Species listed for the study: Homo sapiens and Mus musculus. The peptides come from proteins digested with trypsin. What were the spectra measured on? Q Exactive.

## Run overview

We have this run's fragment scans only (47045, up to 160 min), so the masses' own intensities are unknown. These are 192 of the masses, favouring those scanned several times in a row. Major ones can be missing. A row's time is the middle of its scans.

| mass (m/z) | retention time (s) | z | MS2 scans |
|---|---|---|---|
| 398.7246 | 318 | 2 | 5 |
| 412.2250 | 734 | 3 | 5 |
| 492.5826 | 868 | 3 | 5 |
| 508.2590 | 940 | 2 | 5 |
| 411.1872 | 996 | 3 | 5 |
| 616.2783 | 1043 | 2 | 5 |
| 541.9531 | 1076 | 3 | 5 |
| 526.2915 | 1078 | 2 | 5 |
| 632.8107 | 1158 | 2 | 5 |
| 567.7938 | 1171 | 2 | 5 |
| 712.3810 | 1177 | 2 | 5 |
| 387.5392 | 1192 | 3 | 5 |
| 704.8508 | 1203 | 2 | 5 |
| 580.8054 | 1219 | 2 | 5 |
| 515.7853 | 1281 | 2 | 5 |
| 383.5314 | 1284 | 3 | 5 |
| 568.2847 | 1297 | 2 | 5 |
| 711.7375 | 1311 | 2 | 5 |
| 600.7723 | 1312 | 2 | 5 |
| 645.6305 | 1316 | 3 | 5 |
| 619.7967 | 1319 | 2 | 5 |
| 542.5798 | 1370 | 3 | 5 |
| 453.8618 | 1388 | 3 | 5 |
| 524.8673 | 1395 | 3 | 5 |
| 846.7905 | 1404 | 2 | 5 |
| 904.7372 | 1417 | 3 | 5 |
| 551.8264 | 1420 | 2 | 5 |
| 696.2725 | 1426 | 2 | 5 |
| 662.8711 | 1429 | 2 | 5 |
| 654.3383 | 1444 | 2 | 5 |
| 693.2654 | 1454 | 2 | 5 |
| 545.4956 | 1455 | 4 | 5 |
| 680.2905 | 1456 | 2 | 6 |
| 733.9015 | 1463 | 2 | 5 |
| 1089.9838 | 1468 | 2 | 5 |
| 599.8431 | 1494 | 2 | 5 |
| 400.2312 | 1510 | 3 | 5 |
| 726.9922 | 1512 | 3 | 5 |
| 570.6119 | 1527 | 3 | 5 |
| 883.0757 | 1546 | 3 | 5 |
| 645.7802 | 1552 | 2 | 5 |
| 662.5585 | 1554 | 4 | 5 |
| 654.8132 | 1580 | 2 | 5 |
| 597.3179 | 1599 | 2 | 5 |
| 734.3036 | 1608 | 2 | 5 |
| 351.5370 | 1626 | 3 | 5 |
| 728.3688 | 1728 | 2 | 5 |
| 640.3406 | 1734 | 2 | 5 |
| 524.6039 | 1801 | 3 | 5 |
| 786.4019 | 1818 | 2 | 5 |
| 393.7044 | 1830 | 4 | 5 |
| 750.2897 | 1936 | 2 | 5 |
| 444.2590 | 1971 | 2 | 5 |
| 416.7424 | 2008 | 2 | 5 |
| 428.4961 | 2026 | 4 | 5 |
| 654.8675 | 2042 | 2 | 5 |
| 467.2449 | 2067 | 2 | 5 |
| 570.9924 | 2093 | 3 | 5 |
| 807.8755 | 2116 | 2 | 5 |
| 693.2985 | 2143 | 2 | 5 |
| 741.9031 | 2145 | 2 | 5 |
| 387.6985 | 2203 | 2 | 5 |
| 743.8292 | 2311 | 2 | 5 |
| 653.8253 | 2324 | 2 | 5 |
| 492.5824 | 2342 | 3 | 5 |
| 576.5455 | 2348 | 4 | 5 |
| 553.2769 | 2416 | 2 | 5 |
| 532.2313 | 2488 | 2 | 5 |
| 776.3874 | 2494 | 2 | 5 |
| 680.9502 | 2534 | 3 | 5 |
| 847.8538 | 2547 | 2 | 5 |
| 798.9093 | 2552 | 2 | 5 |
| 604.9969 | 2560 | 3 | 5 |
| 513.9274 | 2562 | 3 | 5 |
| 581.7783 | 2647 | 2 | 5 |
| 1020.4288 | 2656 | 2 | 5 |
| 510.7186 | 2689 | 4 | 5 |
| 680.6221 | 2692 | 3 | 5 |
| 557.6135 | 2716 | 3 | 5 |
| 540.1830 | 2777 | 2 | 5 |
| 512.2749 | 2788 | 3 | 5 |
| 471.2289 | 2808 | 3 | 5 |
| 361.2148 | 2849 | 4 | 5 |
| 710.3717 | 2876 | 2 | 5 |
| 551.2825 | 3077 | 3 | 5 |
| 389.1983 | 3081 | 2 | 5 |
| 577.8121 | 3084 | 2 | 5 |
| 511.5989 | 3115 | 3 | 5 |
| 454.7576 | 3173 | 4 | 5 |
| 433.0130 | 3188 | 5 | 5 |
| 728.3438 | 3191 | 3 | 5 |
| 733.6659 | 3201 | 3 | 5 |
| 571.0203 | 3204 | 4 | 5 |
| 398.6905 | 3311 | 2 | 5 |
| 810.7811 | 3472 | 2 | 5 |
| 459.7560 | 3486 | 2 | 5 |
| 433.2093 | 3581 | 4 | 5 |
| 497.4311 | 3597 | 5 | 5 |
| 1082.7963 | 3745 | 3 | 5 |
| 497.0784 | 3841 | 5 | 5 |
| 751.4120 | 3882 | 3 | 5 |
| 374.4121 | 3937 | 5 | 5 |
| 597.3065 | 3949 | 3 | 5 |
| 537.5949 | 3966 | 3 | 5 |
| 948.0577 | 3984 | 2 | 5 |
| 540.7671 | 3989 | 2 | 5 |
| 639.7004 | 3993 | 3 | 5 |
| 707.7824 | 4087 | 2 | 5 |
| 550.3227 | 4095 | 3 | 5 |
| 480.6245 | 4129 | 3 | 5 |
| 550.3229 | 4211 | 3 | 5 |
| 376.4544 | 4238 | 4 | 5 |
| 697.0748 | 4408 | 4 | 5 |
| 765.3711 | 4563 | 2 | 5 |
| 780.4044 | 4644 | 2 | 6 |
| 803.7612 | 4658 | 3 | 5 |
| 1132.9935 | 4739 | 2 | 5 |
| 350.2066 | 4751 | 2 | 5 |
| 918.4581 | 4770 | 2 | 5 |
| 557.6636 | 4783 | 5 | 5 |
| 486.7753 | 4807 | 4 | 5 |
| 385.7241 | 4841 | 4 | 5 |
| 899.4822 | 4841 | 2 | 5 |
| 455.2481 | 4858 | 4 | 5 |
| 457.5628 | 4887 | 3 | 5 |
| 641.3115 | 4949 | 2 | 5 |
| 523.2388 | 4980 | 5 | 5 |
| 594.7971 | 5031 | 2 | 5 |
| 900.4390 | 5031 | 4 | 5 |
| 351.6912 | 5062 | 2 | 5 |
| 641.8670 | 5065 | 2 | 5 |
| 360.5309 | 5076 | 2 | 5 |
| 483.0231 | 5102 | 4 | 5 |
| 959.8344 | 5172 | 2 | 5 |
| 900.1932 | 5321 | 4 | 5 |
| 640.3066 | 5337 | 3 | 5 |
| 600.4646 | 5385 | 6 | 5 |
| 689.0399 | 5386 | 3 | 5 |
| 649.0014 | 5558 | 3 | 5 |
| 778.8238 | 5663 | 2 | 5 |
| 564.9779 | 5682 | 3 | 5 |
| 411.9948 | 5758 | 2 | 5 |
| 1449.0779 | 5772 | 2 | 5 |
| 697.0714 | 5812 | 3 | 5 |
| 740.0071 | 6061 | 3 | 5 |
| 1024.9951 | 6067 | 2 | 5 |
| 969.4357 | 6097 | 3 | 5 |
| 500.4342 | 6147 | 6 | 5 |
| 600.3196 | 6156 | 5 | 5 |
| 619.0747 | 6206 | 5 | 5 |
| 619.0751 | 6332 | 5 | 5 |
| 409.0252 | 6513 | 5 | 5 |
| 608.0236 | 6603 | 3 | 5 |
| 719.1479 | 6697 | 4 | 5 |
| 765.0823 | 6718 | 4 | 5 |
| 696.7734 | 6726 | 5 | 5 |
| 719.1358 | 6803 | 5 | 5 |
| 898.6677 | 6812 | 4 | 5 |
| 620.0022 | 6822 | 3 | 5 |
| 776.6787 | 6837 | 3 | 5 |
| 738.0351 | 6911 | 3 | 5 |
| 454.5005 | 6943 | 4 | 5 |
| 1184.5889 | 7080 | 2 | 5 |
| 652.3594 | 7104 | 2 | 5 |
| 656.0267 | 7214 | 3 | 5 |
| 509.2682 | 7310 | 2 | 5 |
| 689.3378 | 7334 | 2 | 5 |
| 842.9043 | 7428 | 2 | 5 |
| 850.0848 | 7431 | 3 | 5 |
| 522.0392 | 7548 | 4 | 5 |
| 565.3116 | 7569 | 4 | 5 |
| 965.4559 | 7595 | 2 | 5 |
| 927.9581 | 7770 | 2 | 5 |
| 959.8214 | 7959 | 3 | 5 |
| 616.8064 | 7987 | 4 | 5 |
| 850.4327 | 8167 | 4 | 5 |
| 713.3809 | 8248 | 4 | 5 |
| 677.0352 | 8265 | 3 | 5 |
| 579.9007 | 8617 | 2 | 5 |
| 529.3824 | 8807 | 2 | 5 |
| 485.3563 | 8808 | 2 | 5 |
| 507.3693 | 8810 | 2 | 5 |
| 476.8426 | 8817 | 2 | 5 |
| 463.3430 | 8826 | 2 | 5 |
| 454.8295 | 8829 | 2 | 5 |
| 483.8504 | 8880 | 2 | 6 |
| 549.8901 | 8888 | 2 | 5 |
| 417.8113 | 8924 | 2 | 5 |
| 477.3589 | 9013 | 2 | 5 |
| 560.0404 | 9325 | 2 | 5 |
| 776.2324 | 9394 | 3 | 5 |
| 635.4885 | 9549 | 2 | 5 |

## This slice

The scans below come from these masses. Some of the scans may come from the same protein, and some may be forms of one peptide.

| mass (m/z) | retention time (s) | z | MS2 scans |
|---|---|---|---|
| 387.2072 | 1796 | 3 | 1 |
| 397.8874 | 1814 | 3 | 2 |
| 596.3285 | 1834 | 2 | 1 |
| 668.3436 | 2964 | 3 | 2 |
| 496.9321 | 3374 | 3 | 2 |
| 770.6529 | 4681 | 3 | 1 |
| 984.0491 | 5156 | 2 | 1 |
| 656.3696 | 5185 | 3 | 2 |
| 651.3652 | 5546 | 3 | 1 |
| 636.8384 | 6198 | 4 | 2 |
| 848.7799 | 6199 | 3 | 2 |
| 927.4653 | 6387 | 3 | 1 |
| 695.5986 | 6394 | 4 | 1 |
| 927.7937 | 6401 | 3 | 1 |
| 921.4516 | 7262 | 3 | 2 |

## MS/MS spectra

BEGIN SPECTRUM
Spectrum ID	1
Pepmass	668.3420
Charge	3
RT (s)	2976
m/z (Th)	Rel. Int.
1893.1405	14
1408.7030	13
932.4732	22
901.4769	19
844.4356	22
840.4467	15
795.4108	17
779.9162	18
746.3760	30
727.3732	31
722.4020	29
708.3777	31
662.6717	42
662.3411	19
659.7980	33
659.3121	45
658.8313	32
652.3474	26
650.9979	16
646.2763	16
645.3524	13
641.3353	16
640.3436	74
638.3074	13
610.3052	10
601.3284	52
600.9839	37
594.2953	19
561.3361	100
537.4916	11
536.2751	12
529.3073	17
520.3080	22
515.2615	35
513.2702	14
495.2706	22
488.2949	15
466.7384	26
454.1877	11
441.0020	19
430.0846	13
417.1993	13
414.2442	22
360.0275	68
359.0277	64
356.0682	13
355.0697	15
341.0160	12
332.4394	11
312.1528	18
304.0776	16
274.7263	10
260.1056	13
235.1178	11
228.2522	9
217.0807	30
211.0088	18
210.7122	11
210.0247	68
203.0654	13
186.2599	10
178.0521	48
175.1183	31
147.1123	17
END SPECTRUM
Peaks accounted for:
m/z 175.1183: y1
m/z 488.2949: y4
m/z 746.3760: y6
m/z 932.4732: y8
m/z 466.7384: y8++
m/z 722.4020: y12++
m/z 779.9162: y13++
m/z 844.4356: y14++
m/z 600.9839: y15+++
m/z 203.0654: b2
m/z 536.2751: b9++
m/z 662.3411: precursor-H2O+++
m/z 662.6717: precursor-NH3+++
Proposed peptide: SDLEDKRQVSVEEAKNR, probability 0.99
From: Ras-related protein Ral-A (RALA, P11233)

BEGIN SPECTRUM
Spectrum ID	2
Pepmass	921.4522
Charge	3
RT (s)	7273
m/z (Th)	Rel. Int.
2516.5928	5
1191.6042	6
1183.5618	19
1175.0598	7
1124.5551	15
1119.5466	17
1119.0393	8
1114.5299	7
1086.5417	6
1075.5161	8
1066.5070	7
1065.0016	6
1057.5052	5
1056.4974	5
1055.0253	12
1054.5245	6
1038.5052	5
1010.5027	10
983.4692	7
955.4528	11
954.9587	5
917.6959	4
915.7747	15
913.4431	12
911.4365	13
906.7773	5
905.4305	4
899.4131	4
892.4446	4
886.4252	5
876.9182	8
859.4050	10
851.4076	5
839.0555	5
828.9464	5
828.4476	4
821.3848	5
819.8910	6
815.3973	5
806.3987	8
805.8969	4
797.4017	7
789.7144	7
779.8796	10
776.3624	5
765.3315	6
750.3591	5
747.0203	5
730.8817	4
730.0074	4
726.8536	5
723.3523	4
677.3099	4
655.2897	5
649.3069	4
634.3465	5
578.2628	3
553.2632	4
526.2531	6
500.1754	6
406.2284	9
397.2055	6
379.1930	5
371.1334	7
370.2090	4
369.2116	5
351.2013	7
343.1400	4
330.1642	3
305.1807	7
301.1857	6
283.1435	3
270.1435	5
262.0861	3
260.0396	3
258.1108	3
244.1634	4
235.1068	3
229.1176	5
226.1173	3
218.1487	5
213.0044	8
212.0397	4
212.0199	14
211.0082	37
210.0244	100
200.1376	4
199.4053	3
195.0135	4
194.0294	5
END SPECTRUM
Peaks accounted for:
m/z 218.1487: y2
m/z 305.1807: y3
m/z 406.2284: y4
m/z 634.3465: y6
m/z 797.4017: y7
m/z 911.4365: y8
m/z 1010.5027: y9
m/z 954.9587: y16++
m/z 1054.5245: y18++
m/z 1119.0393: y19++
m/z 1183.5618: y20++
m/z 851.4076: y22+++
m/z 397.2055: b4
m/z 526.2531: b5
m/z 655.2897: b6
m/z 1124.5551: b10
m/z 726.8536: b13++
m/z 819.8910: b14++
m/z 876.9182: b15++
m/z 983.4692: b17++
m/z 1065.0016: b18++
m/z 1114.5299: b19++
m/z 200.1376: y2-H2O
m/z 1175.0598: y20-NH3++
m/z 379.1930: b4-H2O
m/z 1056.4974: b18-NH3++
m/z 270.1435: a3
m/z 369.2116: a4
m/z 915.7747: precursor-NH3+++
m/z 330.1642: internal-VET
m/z 955.4528: y16++ M+1
m/z 1055.0253: y18++ M+1
m/z 1119.5466: y19++ M+1
Proposed peptide: (-17.03)-QVSVEEAKNRAEQWNVNYVETSAK, probability 0.99
From: Ras-related protein Ral-A (RALA, P11233)

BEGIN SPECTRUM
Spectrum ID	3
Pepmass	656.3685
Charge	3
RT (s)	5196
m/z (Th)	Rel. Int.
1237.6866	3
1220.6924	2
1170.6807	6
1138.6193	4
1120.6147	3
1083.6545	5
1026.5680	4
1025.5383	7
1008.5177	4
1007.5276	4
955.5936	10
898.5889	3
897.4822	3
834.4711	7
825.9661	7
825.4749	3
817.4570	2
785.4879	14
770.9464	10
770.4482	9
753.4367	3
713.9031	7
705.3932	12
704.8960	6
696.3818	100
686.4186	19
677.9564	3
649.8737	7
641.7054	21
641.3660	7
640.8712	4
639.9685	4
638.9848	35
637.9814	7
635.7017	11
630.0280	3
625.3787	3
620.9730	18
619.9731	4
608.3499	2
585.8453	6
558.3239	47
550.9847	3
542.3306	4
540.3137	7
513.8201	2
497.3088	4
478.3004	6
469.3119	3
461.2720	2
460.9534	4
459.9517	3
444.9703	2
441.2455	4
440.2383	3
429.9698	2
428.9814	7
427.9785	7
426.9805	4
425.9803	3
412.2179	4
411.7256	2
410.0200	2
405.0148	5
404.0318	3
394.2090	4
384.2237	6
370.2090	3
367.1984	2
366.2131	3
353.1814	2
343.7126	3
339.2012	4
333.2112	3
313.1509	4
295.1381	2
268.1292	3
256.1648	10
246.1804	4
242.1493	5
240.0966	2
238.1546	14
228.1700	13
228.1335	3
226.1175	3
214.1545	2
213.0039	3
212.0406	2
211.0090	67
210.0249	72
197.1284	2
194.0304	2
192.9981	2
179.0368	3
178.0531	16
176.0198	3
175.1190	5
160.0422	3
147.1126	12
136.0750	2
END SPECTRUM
Peaks accounted for:
m/z 147.1126: y1
m/z 246.1804: y2
m/z 333.2112: y3
m/z 461.2720: y5
m/z 558.3239: y6
m/z 686.4186: y7
m/z 343.7126: y7++
m/z 785.4879: y8
m/z 228.1335: b2
m/z 705.3932: b13++
m/z 228.1700: y2-H2O
m/z 540.3137: y6-H2O
m/z 696.3818: b13-H2O++
m/z 226.1175: internal-PGA
m/z 313.1509: internal-PGAS
m/z 370.2090: internal-QLQ
m/z 412.2179: internal-PGASV
Proposed peptide: QVQLQQSGAELVKPGASVK, probability 0.99
From: Immunoglobulin heavy variable 1-62-2 (Ighv1-62-2, A0A0A6YXZ4, Mus musculus)

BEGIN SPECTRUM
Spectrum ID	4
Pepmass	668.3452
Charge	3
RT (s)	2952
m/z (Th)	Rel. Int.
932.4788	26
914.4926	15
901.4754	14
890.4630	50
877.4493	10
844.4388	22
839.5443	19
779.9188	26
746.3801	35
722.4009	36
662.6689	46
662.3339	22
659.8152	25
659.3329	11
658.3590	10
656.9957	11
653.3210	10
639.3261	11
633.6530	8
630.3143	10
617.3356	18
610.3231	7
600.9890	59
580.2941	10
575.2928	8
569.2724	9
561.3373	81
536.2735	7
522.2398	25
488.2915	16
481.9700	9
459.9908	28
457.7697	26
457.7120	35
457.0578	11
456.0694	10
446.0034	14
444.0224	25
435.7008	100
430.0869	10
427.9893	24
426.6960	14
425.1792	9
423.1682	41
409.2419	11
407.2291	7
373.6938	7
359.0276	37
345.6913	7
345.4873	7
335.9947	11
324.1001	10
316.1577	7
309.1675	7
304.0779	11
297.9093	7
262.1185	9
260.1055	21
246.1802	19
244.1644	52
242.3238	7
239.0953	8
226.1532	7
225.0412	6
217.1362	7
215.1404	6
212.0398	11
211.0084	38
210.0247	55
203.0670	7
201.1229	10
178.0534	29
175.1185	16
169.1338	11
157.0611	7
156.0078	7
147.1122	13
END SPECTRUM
Same precursor as scan 1 and at about the same time. The peaks in common include scan 1's y1, y4, y6, y8, y12++, y13++, y14++ and y15+++.
Peaks accounted for:
m/z 175.1185: y1
m/z 488.2915: y4
m/z 617.3356: y5
m/z 309.1675: y5++
m/z 746.3801: y6
m/z 373.6938: y6++
m/z 932.4788: y8
m/z 658.3590: y11++
m/z 722.4009: y12++
m/z 779.9188: y13++
m/z 844.4388: y14++
m/z 600.9890: y15+++
m/z 203.0670: b2
m/z 536.2735: b9++
m/z 662.3339: precursor-H2O+++
m/z 662.6689: precursor-NH3+++
Proposed peptide: SDLEDKRQVSVEEAKNR, probability 0.99
From: Ras-related protein Ral-A (RALA, P11233)

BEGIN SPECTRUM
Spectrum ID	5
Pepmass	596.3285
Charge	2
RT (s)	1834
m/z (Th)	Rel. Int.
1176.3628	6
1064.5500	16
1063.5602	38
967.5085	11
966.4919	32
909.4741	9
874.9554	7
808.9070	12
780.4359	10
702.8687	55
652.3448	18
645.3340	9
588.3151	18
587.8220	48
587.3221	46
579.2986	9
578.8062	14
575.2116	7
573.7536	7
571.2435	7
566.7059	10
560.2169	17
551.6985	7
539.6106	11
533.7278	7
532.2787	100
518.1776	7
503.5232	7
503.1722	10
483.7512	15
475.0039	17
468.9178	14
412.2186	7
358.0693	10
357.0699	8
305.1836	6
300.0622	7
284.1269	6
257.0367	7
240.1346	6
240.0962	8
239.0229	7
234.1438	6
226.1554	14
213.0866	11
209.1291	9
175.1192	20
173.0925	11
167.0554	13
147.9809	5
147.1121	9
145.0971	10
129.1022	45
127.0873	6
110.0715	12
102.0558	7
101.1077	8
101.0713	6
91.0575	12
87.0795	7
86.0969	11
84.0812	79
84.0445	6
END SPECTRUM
Peaks accounted for:
m/z 175.1192: y1
m/z 652.3448: y5
m/z 780.4359: y6
m/z 909.4741: y7
m/z 966.4919: y8
m/z 483.7512: y8++
m/z 1063.5602: y9
m/z 532.2787: y9++
m/z 226.1554: b2
m/z 412.2186: b4
m/z 209.1291: b2-NH3
m/z 101.1077: a1
m/z 587.3221: precursor-H2O++
m/z 587.8220: precursor-NH3++
m/z 84.0445: E-H2O immonium
m/z 84.0812: K-NH3 immonium
m/z 101.0713: Q immonium
m/z 102.0558: E immonium
Proposed peptide: KPGEKTFTQR, probability 0.99
From: Non-POU domain-containing octamer-binding protein (NONO, Q15233)

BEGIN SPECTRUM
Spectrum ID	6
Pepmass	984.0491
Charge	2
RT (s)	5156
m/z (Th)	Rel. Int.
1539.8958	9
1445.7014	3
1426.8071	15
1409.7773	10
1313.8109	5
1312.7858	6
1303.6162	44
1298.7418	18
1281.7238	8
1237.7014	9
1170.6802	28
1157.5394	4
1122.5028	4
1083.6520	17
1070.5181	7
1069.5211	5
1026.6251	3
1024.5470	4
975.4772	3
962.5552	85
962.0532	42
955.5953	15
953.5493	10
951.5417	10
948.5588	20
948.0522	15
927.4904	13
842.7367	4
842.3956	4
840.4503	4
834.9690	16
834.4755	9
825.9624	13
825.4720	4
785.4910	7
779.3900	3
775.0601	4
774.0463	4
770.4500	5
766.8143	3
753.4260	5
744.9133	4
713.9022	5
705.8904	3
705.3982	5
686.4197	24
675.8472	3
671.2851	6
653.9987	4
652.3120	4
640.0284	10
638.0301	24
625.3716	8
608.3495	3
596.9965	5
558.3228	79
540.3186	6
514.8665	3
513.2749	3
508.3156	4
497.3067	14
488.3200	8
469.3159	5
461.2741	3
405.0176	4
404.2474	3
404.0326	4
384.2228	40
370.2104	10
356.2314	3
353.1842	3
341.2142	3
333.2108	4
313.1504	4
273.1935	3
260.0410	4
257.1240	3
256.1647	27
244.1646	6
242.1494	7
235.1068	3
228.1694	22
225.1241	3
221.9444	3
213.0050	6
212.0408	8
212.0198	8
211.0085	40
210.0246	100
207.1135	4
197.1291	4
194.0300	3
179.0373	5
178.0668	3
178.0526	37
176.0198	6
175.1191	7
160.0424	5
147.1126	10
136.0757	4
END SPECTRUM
Same neutral mass as scan 3, in a different charge state. Shared peaks include scan 3's b13++, y1, y3, y5, y6, y7 and y8.
Peaks accounted for:
m/z 147.1126: y1
m/z 333.2108: y3
m/z 404.2474: y4
m/z 461.2741: y5
m/z 558.3228: y6
m/z 686.4197: y7
m/z 785.4910: y8
m/z 1069.5211: b10
m/z 1409.7773: b13
m/z 705.3982: b13++
m/z 228.1694: y2-H2O
m/z 540.3186: y6-H2O
m/z 744.9133: b14-H2O++
m/z 1070.5181: b10 M+1
Proposed peptide: QVQLQQSGAELVKPGASVK, probability 0.85
From: Immunoglobulin heavy variable 1-62-2 (Ighv1-62-2, A0A0A6YXZ4, Mus musculus)

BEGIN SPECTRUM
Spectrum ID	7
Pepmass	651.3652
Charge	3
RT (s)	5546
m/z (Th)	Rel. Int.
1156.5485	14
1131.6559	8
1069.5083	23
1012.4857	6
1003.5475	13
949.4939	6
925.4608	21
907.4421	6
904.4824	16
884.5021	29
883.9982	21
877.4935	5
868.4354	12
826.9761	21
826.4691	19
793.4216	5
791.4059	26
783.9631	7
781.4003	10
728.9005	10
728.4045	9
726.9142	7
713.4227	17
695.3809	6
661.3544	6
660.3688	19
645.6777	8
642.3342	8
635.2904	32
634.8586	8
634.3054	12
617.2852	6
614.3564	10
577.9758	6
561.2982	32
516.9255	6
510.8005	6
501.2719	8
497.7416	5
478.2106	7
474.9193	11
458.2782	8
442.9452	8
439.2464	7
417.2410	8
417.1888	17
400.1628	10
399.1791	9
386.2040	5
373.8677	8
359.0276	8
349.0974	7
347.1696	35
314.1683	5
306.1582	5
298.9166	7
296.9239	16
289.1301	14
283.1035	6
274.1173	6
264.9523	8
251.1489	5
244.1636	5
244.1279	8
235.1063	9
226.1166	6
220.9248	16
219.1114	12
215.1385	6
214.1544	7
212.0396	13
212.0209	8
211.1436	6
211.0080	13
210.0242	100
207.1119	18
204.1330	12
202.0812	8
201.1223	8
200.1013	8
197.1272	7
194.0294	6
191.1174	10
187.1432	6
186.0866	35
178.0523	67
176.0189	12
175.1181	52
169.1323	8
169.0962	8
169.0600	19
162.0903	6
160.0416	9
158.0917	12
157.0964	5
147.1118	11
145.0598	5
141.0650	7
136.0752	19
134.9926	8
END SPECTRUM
Peaks accounted for:
m/z 147.1118: y1
m/z 204.1330: y2
m/z 417.2410: y5
m/z 561.2982: y7
m/z 660.3688: y8
m/z 791.4059: y9
m/z 904.4824: y10
m/z 1003.5475: y11
m/z 1131.6559: y12
m/z 634.8586: y13++
m/z 726.9142: y15++
m/z 826.9761: y17++
m/z 883.9982: y18++
m/z 186.0866: b2
m/z 244.1279: y6-NH3++
m/z 169.0600: b2-NH3
m/z 283.1035: b3-NH3
m/z 158.0917: a2
m/z 645.6777: precursor-NH3+++
m/z 202.0812: internal-GSG
m/z 386.2040: internal-NSLA
m/z 884.5021: y18++ M+1
Proposed peptide: GQNSLALHKVIMVGSGGVGK, probability 0.99
From: Ras-related protein Ral-A (RALA, P11233)

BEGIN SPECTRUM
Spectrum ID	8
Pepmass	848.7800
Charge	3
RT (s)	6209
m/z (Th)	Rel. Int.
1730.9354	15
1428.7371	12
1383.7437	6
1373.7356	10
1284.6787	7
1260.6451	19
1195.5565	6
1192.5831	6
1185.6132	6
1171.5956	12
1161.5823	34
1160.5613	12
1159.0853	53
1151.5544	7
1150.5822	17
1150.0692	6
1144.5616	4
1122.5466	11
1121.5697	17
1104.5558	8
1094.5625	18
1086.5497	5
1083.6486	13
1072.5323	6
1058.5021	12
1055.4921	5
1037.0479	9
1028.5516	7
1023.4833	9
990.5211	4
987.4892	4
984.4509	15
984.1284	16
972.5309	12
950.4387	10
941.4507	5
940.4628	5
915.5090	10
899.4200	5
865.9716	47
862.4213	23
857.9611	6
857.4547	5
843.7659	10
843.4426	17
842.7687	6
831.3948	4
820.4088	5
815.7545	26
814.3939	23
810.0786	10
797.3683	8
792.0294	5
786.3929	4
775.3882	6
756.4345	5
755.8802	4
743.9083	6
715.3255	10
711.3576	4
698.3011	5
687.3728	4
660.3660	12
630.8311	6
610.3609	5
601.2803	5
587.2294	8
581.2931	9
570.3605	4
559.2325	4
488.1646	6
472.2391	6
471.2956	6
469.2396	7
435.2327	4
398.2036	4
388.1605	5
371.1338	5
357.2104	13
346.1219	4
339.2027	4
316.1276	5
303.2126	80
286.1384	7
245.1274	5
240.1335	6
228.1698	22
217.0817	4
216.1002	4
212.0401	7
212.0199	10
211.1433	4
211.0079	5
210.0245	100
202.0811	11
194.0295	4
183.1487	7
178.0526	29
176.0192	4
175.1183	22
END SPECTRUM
Peaks accounted for:
m/z 175.1183: y1
m/z 303.2126: y2
m/z 660.3660: y5
m/z 775.3882: y6
m/z 862.4213: y7
m/z 990.5211: y8
m/z 1104.5558: y9
m/z 1161.5823: y10
m/z 581.2931: y10++
m/z 1260.6451: y11
m/z 630.8311: y11++
m/z 1373.7356: y12
m/z 687.3728: y12++
m/z 743.9083: y13++
m/z 1730.9354: y15
m/z 865.9716: y15++
m/z 915.5090: y16++
m/z 972.5309: y17++
m/z 1037.0479: y18++
m/z 1094.5625: y19++
m/z 1159.0853: y20++
m/z 815.7545: y21+++
m/z 228.1698: b2
m/z 357.2104: b3
m/z 472.2391: b4
m/z 601.2803: b5
m/z 715.3255: b6
m/z 814.3939: b7
m/z 1058.5021: b9
m/z 1171.5956: b10
m/z 1284.6787: b11
m/z 1383.7437: b12
m/z 1121.5697: b20++
m/z 1185.6132: b21++
m/z 1086.5497: y9-H2O
m/z 1144.5616: y10-NH3
m/z 857.4547: y15-NH3++
m/z 1150.0692: y20-H2O++
m/z 1150.5822: y20-NH3++
m/z 211.1433: b2-NH3
m/z 339.2027: b3-H2O
m/z 698.3011: b6-NH3
m/z 797.3683: b7-NH3
m/z 786.3929: a7
m/z 842.7687: precursor-H2O+++
m/z 245.1274: internal-PF
m/z 471.2956: internal-PFLL
m/z 570.3605: internal-PFLLV
m/z 857.9611: y15-NH3++ M+1
Proposed peptide: VKEDENVPFLLVGNKSDLEDKR, probability 0.99
From: Ras-related protein Ral-A (RALA, P11233)

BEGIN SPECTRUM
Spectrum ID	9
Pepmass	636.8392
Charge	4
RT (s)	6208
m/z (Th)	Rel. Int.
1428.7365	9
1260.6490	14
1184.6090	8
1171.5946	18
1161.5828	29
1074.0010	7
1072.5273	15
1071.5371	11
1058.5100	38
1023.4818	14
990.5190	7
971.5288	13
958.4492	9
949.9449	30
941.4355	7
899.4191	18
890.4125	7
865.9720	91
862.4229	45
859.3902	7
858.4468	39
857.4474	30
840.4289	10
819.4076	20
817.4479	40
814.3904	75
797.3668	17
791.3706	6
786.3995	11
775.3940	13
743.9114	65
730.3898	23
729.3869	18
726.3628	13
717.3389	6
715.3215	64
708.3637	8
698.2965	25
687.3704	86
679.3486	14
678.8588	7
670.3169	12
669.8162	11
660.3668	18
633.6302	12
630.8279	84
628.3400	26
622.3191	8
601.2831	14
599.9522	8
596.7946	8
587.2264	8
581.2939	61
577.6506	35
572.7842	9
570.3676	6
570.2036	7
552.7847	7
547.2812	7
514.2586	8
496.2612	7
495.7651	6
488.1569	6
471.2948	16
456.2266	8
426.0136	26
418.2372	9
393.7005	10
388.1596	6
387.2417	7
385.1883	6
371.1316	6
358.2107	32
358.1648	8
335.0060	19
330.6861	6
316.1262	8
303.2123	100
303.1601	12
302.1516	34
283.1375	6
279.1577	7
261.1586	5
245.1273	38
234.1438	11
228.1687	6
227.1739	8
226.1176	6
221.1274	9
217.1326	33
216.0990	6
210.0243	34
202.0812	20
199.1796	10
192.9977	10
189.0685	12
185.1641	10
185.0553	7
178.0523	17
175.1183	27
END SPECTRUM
Same neutral mass as scan 8, at another charge and at about the same time. Shared peaks include scan 8's y8, y10, y10++, y11, y11++, y12++, y13++ and y15++.
Peaks accounted for:
m/z 175.1183: y1
m/z 303.2123: y2
m/z 418.2372: y3
m/z 547.2812: y4
m/z 660.3668: y5
m/z 330.6861: y5++
m/z 775.3940: y6
m/z 862.4229: y7
m/z 990.5190: y8
m/z 495.7651: y8++
m/z 552.7847: y9++
m/z 1161.5828: y10
m/z 581.2939: y10++
m/z 1260.6490: y11
m/z 630.8279: y11++
m/z 687.3704: y12++
m/z 743.9114: y13++
m/z 817.4479: y14++
m/z 865.9720: y15++
m/z 577.6506: y15+++
m/z 228.1687: b2
m/z 601.2831: b5
m/z 715.3215: b6
m/z 358.1648: b6++
m/z 814.3904: b7
m/z 456.2266: b8++
m/z 1058.5100: b9
m/z 1171.5946: b10
m/z 572.7842: y10-NH3++
m/z 622.3191: y11-NH3++
m/z 678.8588: y12-NH3++
m/z 698.2965: b6-NH3
m/z 797.3668: b7-NH3
m/z 786.3995: a7
m/z 199.1796: internal-LL-CO
m/z 217.1326: internal-PF-CO
m/z 227.1739: internal-LL
m/z 245.1273: internal-PF
m/z 261.1586: internal-FL
m/z 358.2107: internal-PFL
m/z 471.2948: internal-PFLL
m/z 488.1569: internal-EDEN
Proposed peptide: VKEDENVPFLLVGNKSDLEDKR, probability 0.99
From: Ras-related protein Ral-A (RALA, P11233)

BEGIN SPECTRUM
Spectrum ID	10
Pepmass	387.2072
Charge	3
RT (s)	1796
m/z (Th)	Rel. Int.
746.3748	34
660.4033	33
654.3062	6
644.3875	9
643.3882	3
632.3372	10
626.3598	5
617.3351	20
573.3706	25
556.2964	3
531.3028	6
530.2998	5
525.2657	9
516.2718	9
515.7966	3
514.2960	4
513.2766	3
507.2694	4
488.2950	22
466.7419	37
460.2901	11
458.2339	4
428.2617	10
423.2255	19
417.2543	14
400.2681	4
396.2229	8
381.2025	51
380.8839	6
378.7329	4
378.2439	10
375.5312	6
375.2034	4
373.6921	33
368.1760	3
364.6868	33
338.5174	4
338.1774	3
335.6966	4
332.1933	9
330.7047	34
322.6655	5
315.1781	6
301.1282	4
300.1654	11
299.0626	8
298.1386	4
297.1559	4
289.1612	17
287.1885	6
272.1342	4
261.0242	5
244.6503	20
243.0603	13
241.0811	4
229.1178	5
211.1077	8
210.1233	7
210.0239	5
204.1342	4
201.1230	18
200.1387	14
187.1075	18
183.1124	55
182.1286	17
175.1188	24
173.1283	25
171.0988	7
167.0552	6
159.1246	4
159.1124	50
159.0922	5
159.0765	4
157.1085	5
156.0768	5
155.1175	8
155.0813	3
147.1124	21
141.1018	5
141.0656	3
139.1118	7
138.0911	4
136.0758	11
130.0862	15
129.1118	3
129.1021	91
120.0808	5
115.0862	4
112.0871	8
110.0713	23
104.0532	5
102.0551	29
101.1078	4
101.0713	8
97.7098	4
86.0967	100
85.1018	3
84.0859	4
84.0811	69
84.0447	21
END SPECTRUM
Compared with scan 1, this peptide measures about 843.40 Da lighter. Shared peaks include scan 1's y1, y4, y6 and y8++.
Peaks accounted for:
m/z 175.1188: y1
m/z 289.1612: y2
m/z 417.2543: y3
m/z 488.2950: y4
m/z 244.6503: y4++
m/z 617.3351: y5
m/z 746.3748: y6
m/z 373.6921: y6++
m/z 423.2255: y7++
m/z 466.7419: y8++
m/z 516.2718: y9++
m/z 157.1085: y1-H2O
m/z 272.1342: y2-NH3
m/z 300.1654: y5-H2O++
m/z 364.6868: y6-H2O++
m/z 458.2339: y8-NH3++
m/z 507.2694: y9-H2O++
m/z 210.1233: b2-H2O
m/z 211.1077: b2-NH3
m/z 297.1559: b3-H2O
m/z 298.1386: b3-NH3
m/z 396.2229: b4-H2O
m/z 525.2657: b5-H2O
m/z 654.3062: b6-H2O
m/z 101.0713: a1
m/z 200.1387: a2
m/z 381.2025: precursor-H2O+++
m/z 84.0447: E-H2O immonium
m/z 84.0811: K-NH3 immonium
m/z 101.1078: K immonium
m/z 102.0551: E immonium
m/z 112.0871: R-NH3 immonium
m/z 129.1118: R immonium
Proposed peptide: QVSVEEAKNR, probability 0.99
From: Ras-related protein Ral-A (RALA, P11233)

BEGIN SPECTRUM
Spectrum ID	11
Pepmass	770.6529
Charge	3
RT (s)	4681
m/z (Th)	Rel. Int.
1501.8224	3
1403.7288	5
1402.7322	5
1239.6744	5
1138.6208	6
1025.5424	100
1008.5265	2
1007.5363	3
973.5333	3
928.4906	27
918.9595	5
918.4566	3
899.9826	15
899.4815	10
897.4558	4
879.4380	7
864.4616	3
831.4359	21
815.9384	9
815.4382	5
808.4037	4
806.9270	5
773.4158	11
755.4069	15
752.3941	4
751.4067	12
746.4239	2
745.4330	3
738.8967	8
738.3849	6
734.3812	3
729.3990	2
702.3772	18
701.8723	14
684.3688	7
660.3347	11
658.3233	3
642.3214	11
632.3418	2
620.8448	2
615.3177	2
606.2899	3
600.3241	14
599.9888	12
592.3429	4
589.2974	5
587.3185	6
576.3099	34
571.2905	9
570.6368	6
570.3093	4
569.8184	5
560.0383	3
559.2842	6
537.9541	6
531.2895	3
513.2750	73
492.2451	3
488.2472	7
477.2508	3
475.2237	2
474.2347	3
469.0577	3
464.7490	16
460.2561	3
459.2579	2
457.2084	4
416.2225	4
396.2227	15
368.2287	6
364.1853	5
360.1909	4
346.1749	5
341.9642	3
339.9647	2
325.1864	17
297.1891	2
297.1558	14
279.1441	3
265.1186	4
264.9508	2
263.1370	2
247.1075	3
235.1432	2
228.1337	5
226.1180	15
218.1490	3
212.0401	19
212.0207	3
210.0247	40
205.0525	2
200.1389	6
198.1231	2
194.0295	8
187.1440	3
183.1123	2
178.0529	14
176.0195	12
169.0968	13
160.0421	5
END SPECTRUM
Peaks accounted for: nothing assigned
Proposed peptide: no confident match

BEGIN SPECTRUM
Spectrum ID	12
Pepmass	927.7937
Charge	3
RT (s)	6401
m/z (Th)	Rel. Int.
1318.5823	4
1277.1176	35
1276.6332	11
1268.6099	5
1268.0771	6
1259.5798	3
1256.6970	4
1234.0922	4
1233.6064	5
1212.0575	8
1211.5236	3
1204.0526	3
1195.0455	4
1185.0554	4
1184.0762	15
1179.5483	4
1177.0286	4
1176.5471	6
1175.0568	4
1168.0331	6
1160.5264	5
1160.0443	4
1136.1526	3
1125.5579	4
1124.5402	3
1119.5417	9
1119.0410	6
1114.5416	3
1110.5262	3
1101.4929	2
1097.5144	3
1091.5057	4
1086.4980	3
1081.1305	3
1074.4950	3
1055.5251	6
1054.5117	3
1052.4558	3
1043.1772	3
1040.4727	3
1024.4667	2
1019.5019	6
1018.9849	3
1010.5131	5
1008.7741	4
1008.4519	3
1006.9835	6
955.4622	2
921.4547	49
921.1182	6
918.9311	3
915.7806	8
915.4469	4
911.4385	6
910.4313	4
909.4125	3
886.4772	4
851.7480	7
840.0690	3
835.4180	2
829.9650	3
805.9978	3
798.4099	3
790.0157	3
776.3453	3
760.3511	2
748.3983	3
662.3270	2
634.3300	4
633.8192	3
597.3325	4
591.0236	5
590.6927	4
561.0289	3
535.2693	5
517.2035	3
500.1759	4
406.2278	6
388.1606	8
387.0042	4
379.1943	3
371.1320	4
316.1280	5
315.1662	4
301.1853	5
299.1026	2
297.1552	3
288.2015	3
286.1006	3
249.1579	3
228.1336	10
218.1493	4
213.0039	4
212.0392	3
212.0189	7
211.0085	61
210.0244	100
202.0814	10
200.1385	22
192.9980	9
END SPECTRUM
Peaks accounted for:
m/z 218.1493: y2
m/z 406.2278: y4
m/z 535.2693: y5
m/z 634.3300: y6
m/z 911.4385: y8
m/z 1010.5131: y9
m/z 1124.5402: y10
m/z 955.4622: y16++
m/z 1019.5019: y17++
m/z 1119.5417: y19++
m/z 1184.0762: y20++
m/z 1233.6064: y21++
m/z 1277.1176: y22++
m/z 851.7480: y22+++
m/z 228.1336: b2
m/z 315.1662: b3
m/z 1110.5262: y19-H2O++
m/z 1175.0568: y20-H2O++
m/z 1268.6099: y22-NH3++
m/z 297.1552: b3-H2O
m/z 1125.5579: b10-NH3
m/z 1114.5416: b19-H2O++
m/z 1179.5483: b20-NH3++
m/z 200.1385: a2
m/z 921.4547: precursor-H2O+++
Proposed peptide: QVSVEEAKN(+0.98)RAEQWNVNYVETSAK via the M+1 peak, probability 0.65; QVSVEEAKNRAEQ(+0.98)WNVNYVETSAK via the M+1 peak, probability 0.15; QVSVEEAKNRAEQWN(+0.98)VNYVETSAK via the M+1 peak, probability 0.10
From: Ras-related protein Ral-A (RALA, P11233)

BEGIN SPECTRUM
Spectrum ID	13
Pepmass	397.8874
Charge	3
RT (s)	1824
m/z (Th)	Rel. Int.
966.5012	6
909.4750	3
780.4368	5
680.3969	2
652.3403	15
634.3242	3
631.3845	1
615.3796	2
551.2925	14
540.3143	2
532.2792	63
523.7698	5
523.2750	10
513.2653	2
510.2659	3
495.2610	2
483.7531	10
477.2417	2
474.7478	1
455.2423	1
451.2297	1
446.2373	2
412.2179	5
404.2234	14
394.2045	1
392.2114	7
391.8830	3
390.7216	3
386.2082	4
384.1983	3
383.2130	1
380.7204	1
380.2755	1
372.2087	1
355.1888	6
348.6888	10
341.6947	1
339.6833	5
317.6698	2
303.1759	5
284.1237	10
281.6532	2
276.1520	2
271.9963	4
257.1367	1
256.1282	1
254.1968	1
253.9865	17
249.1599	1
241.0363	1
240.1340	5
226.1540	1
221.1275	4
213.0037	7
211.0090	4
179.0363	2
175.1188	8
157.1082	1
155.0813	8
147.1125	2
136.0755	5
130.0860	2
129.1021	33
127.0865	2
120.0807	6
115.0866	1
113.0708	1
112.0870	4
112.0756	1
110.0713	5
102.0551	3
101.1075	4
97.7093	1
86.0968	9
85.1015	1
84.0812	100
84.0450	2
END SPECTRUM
The same neutral mass as scan 5, at another charge and at about the same time. Recurring here: scan 5's b4, y1, y5, y6, y7, y8, y8++ and y9++.
Peaks accounted for:
m/z 175.1188: y1
m/z 303.1759: y2
m/z 404.2234: y3
m/z 551.2925: y4
m/z 276.1520: y4++
m/z 652.3403: y5
m/z 780.4368: y6
m/z 390.7216: y6++
m/z 909.4750: y7
m/z 455.2423: y7++
m/z 966.5012: y8
m/z 483.7531: y8++
m/z 532.2792: y9++
m/z 355.1888: y9+++
m/z 226.1540: b2
m/z 412.2179: b4
m/z 540.3143: b5
m/z 157.1082: y1-H2O
m/z 634.3242: y5-H2O
m/z 317.6698: y5-H2O++
m/z 446.2373: y7-H2O++
m/z 474.7478: y8-H2O++
m/z 523.2750: y9-H2O++
m/z 523.7698: y9-NH3++
m/z 394.2045: b4-H2O
m/z 101.1075: a1
m/z 391.8830: precursor-H2O+++
m/z 392.2114: precursor-NH3+++
m/z 127.0865: internal-PG-CO
m/z 155.0813: internal-PG
m/z 284.1237: internal-PGE
m/z 513.2653: internal-PGEKT
m/z 84.0450: E-H2O immonium
m/z 84.0812: K-NH3 immonium
m/z 102.0551: E immonium
m/z 112.0870: R-NH3 immonium
m/z 120.0807: F immonium
Proposed peptide: KPGEKTFTQR, probability 0.99
From: Non-POU domain-containing octamer-binding protein (NONO, Q15233)

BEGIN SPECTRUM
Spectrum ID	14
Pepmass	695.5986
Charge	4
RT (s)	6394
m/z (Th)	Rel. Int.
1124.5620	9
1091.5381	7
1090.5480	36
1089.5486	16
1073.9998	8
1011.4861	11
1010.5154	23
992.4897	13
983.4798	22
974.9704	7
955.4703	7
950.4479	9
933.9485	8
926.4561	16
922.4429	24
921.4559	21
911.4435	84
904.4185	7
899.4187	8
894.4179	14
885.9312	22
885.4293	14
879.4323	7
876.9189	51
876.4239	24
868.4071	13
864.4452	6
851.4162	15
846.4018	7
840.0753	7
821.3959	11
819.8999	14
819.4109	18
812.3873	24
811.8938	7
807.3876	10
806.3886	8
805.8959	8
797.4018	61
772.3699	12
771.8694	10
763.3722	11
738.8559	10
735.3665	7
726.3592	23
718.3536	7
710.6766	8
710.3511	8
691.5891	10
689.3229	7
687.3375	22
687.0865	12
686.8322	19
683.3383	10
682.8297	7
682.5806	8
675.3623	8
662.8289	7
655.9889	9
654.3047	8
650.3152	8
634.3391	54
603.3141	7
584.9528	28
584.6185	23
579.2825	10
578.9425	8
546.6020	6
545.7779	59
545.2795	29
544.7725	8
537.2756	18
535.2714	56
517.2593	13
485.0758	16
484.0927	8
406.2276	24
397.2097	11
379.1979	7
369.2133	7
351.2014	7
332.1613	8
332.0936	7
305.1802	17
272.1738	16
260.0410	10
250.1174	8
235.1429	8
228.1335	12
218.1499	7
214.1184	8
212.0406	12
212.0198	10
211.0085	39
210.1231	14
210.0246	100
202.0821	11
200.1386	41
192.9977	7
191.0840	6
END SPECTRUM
Compared with scan 2, this peptide measures about 17.03 Da heavier. Recurring here: that scan's y2, y3, y4, y6, y7, y8, y9 and y22+++. Shifted by that mass, divided by the ion's charge: that scan's b13++ to 735.3665, b15++ to 885.4293.
Peaks accounted for:
m/z 218.1499: y2
m/z 305.1802: y3
m/z 406.2276: y4
m/z 535.2714: y5
m/z 634.3391: y6
m/z 797.4018: y7
m/z 911.4435: y8
m/z 1010.5154: y9
m/z 1124.5620: y10
m/z 819.8999: y14++
m/z 851.4162: y22+++
m/z 228.1335: b2
m/z 735.3665: b13++
m/z 885.4293: b15++
m/z 517.2593: y5-H2O
m/z 894.4179: y8-NH3
m/z 210.1231: b2-H2O
m/z 397.2097: b4-NH3
m/z 654.3047: b6-H2O
m/z 662.8289: b12-NH3++
m/z 726.3592: b13-H2O++
m/z 819.4109: b14-H2O++
m/z 876.4239: b15-H2O++
m/z 876.9189: b15-NH3++
m/z 926.4561: b16-NH3++
m/z 983.4798: b17-NH3++
m/z 200.1386: a2
m/z 214.1184: internal-NV
m/z 885.9312: b15++ M+1
Proposed peptide: QVSVEEAKNRAEQWNVNYVETSAK, probability 0.99
From: Ras-related protein Ral-A (RALA, P11233)

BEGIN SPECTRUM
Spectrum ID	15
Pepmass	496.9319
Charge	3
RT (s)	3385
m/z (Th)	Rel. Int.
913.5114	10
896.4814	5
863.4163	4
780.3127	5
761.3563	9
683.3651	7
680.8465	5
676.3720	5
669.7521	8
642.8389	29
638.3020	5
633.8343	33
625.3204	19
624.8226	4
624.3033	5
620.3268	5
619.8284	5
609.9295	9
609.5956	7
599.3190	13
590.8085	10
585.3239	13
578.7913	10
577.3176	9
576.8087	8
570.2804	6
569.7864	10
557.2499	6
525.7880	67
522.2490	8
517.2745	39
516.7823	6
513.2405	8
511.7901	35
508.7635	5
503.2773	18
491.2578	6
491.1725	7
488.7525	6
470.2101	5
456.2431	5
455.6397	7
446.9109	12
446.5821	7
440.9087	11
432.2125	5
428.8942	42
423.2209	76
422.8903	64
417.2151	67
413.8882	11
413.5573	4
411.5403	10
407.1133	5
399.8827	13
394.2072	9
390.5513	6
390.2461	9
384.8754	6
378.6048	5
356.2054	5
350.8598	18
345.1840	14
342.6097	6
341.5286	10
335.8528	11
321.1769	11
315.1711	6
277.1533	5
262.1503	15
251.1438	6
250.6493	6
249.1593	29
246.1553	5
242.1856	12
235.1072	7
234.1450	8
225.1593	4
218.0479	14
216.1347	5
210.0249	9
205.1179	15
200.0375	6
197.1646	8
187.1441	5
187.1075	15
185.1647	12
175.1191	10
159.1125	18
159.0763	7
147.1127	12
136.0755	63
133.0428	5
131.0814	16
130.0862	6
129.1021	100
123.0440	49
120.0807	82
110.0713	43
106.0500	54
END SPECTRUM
Peaks accounted for: nothing assigned
Proposed peptide: not identified

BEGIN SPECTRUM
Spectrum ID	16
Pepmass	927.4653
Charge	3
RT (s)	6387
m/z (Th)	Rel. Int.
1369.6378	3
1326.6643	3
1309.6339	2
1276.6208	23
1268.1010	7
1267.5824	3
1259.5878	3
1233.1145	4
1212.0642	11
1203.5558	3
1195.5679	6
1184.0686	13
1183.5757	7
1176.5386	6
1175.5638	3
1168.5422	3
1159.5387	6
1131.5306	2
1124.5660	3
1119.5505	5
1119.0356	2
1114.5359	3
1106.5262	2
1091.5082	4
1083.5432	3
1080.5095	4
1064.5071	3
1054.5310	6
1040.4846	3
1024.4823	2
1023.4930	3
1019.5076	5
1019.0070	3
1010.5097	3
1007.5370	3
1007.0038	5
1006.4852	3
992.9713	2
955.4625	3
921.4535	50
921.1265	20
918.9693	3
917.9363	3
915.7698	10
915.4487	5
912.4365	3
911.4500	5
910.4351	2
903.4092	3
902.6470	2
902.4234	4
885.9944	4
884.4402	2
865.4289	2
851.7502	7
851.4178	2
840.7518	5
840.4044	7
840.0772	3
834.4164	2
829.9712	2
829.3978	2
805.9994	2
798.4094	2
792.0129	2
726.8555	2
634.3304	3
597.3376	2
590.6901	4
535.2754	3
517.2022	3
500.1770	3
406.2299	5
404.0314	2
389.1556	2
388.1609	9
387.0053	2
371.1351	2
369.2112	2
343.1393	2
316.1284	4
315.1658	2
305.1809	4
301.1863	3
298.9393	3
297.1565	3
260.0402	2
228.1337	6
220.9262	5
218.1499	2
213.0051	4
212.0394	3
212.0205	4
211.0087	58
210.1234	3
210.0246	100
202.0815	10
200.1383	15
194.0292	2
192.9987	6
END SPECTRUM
Peaks accounted for:
m/z 218.1499: y2
m/z 305.1809: y3
m/z 406.2299: y4
m/z 535.2754: y5
m/z 634.3304: y6
m/z 911.4500: y8
m/z 1010.5097: y9
m/z 1124.5660: y10
m/z 1019.0070: y17++
m/z 1054.5310: y18++
m/z 1119.0356: y19++
m/z 1183.5757: y20++
m/z 1233.1145: y21++
m/z 1276.6208: y22++
m/z 851.4178: y22+++
m/z 884.4402: y23+++
m/z 228.1337: b2
m/z 315.1658: b3
m/z 1106.5262: y10-H2O
m/z 1268.1010: y22-NH3++
m/z 210.1234: b2-H2O
m/z 297.1565: b3-H2O
m/z 726.8555: b13-NH3++
m/z 1064.5071: b18-H2O++
m/z 1114.5359: b19-NH3++
m/z 200.1383: a2
m/z 921.1265: precursor-H2O+++
m/z 921.4535: precursor-NH3+++
m/z 851.7502: y22+++ M+1
m/z 1019.5076: y17++ M+1
m/z 1184.0686: y20++ M+1
Proposed peptide: QVSVEEAKNRAEQWNVNYVETSAK via the M+1 peak, probability 0.99
From: Ras-related protein Ral-A (RALA, P11233)

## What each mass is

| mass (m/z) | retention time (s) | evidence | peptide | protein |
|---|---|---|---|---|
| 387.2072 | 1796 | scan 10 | QVSVEEAKNR | RALA |
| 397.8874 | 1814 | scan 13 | KPGEKTFTQR | NONO |
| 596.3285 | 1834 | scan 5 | KPGEKTFTQR | NONO |
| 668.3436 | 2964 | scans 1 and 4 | SDLEDKRQVSVEEAKNR | RALA |
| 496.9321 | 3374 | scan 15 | no label | - |
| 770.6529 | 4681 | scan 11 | no label | - |
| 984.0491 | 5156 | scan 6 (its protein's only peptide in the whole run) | QVQLQQSGAELVKPGASVK | Ighv1-62-2 (rests on one peptide) |
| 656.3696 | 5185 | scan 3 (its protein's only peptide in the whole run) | QVQLQQSGAELVKPGASVK | Ighv1-62-2 (rests on one peptide) |
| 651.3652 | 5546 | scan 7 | GQNSLALHKVIMVGSGGVGK | RALA |
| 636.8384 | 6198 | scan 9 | VKEDENVPFLLVGNKSDLEDKR | RALA |
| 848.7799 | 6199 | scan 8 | VKEDENVPFLLVGNKSDLEDKR | RALA |
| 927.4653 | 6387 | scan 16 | QVSVEEAKNRAEQWNVNYVETSAK via the M+1 peak | RALA |
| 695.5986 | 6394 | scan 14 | QVSVEEAKNRAEQWNVNYVETSAK | RALA |
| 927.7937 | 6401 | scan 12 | QVSVEEAKN(+0.98)RAEQWNVNYVETSAK via the M+1 peak (uncertain) | RALA |
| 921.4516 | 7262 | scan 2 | (-17.03)-QVSVEEAKNRAEQWNVNYVETSAK | RALA |

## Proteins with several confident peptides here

- Scans 1, 2, 4, 7, 8, 9, 10, 12, 14 and 16: 5 peptides of Ras-related protein Ral-A (RALA, P11233). These scans cover residues 8-27 and 114-159 of its 206 residues.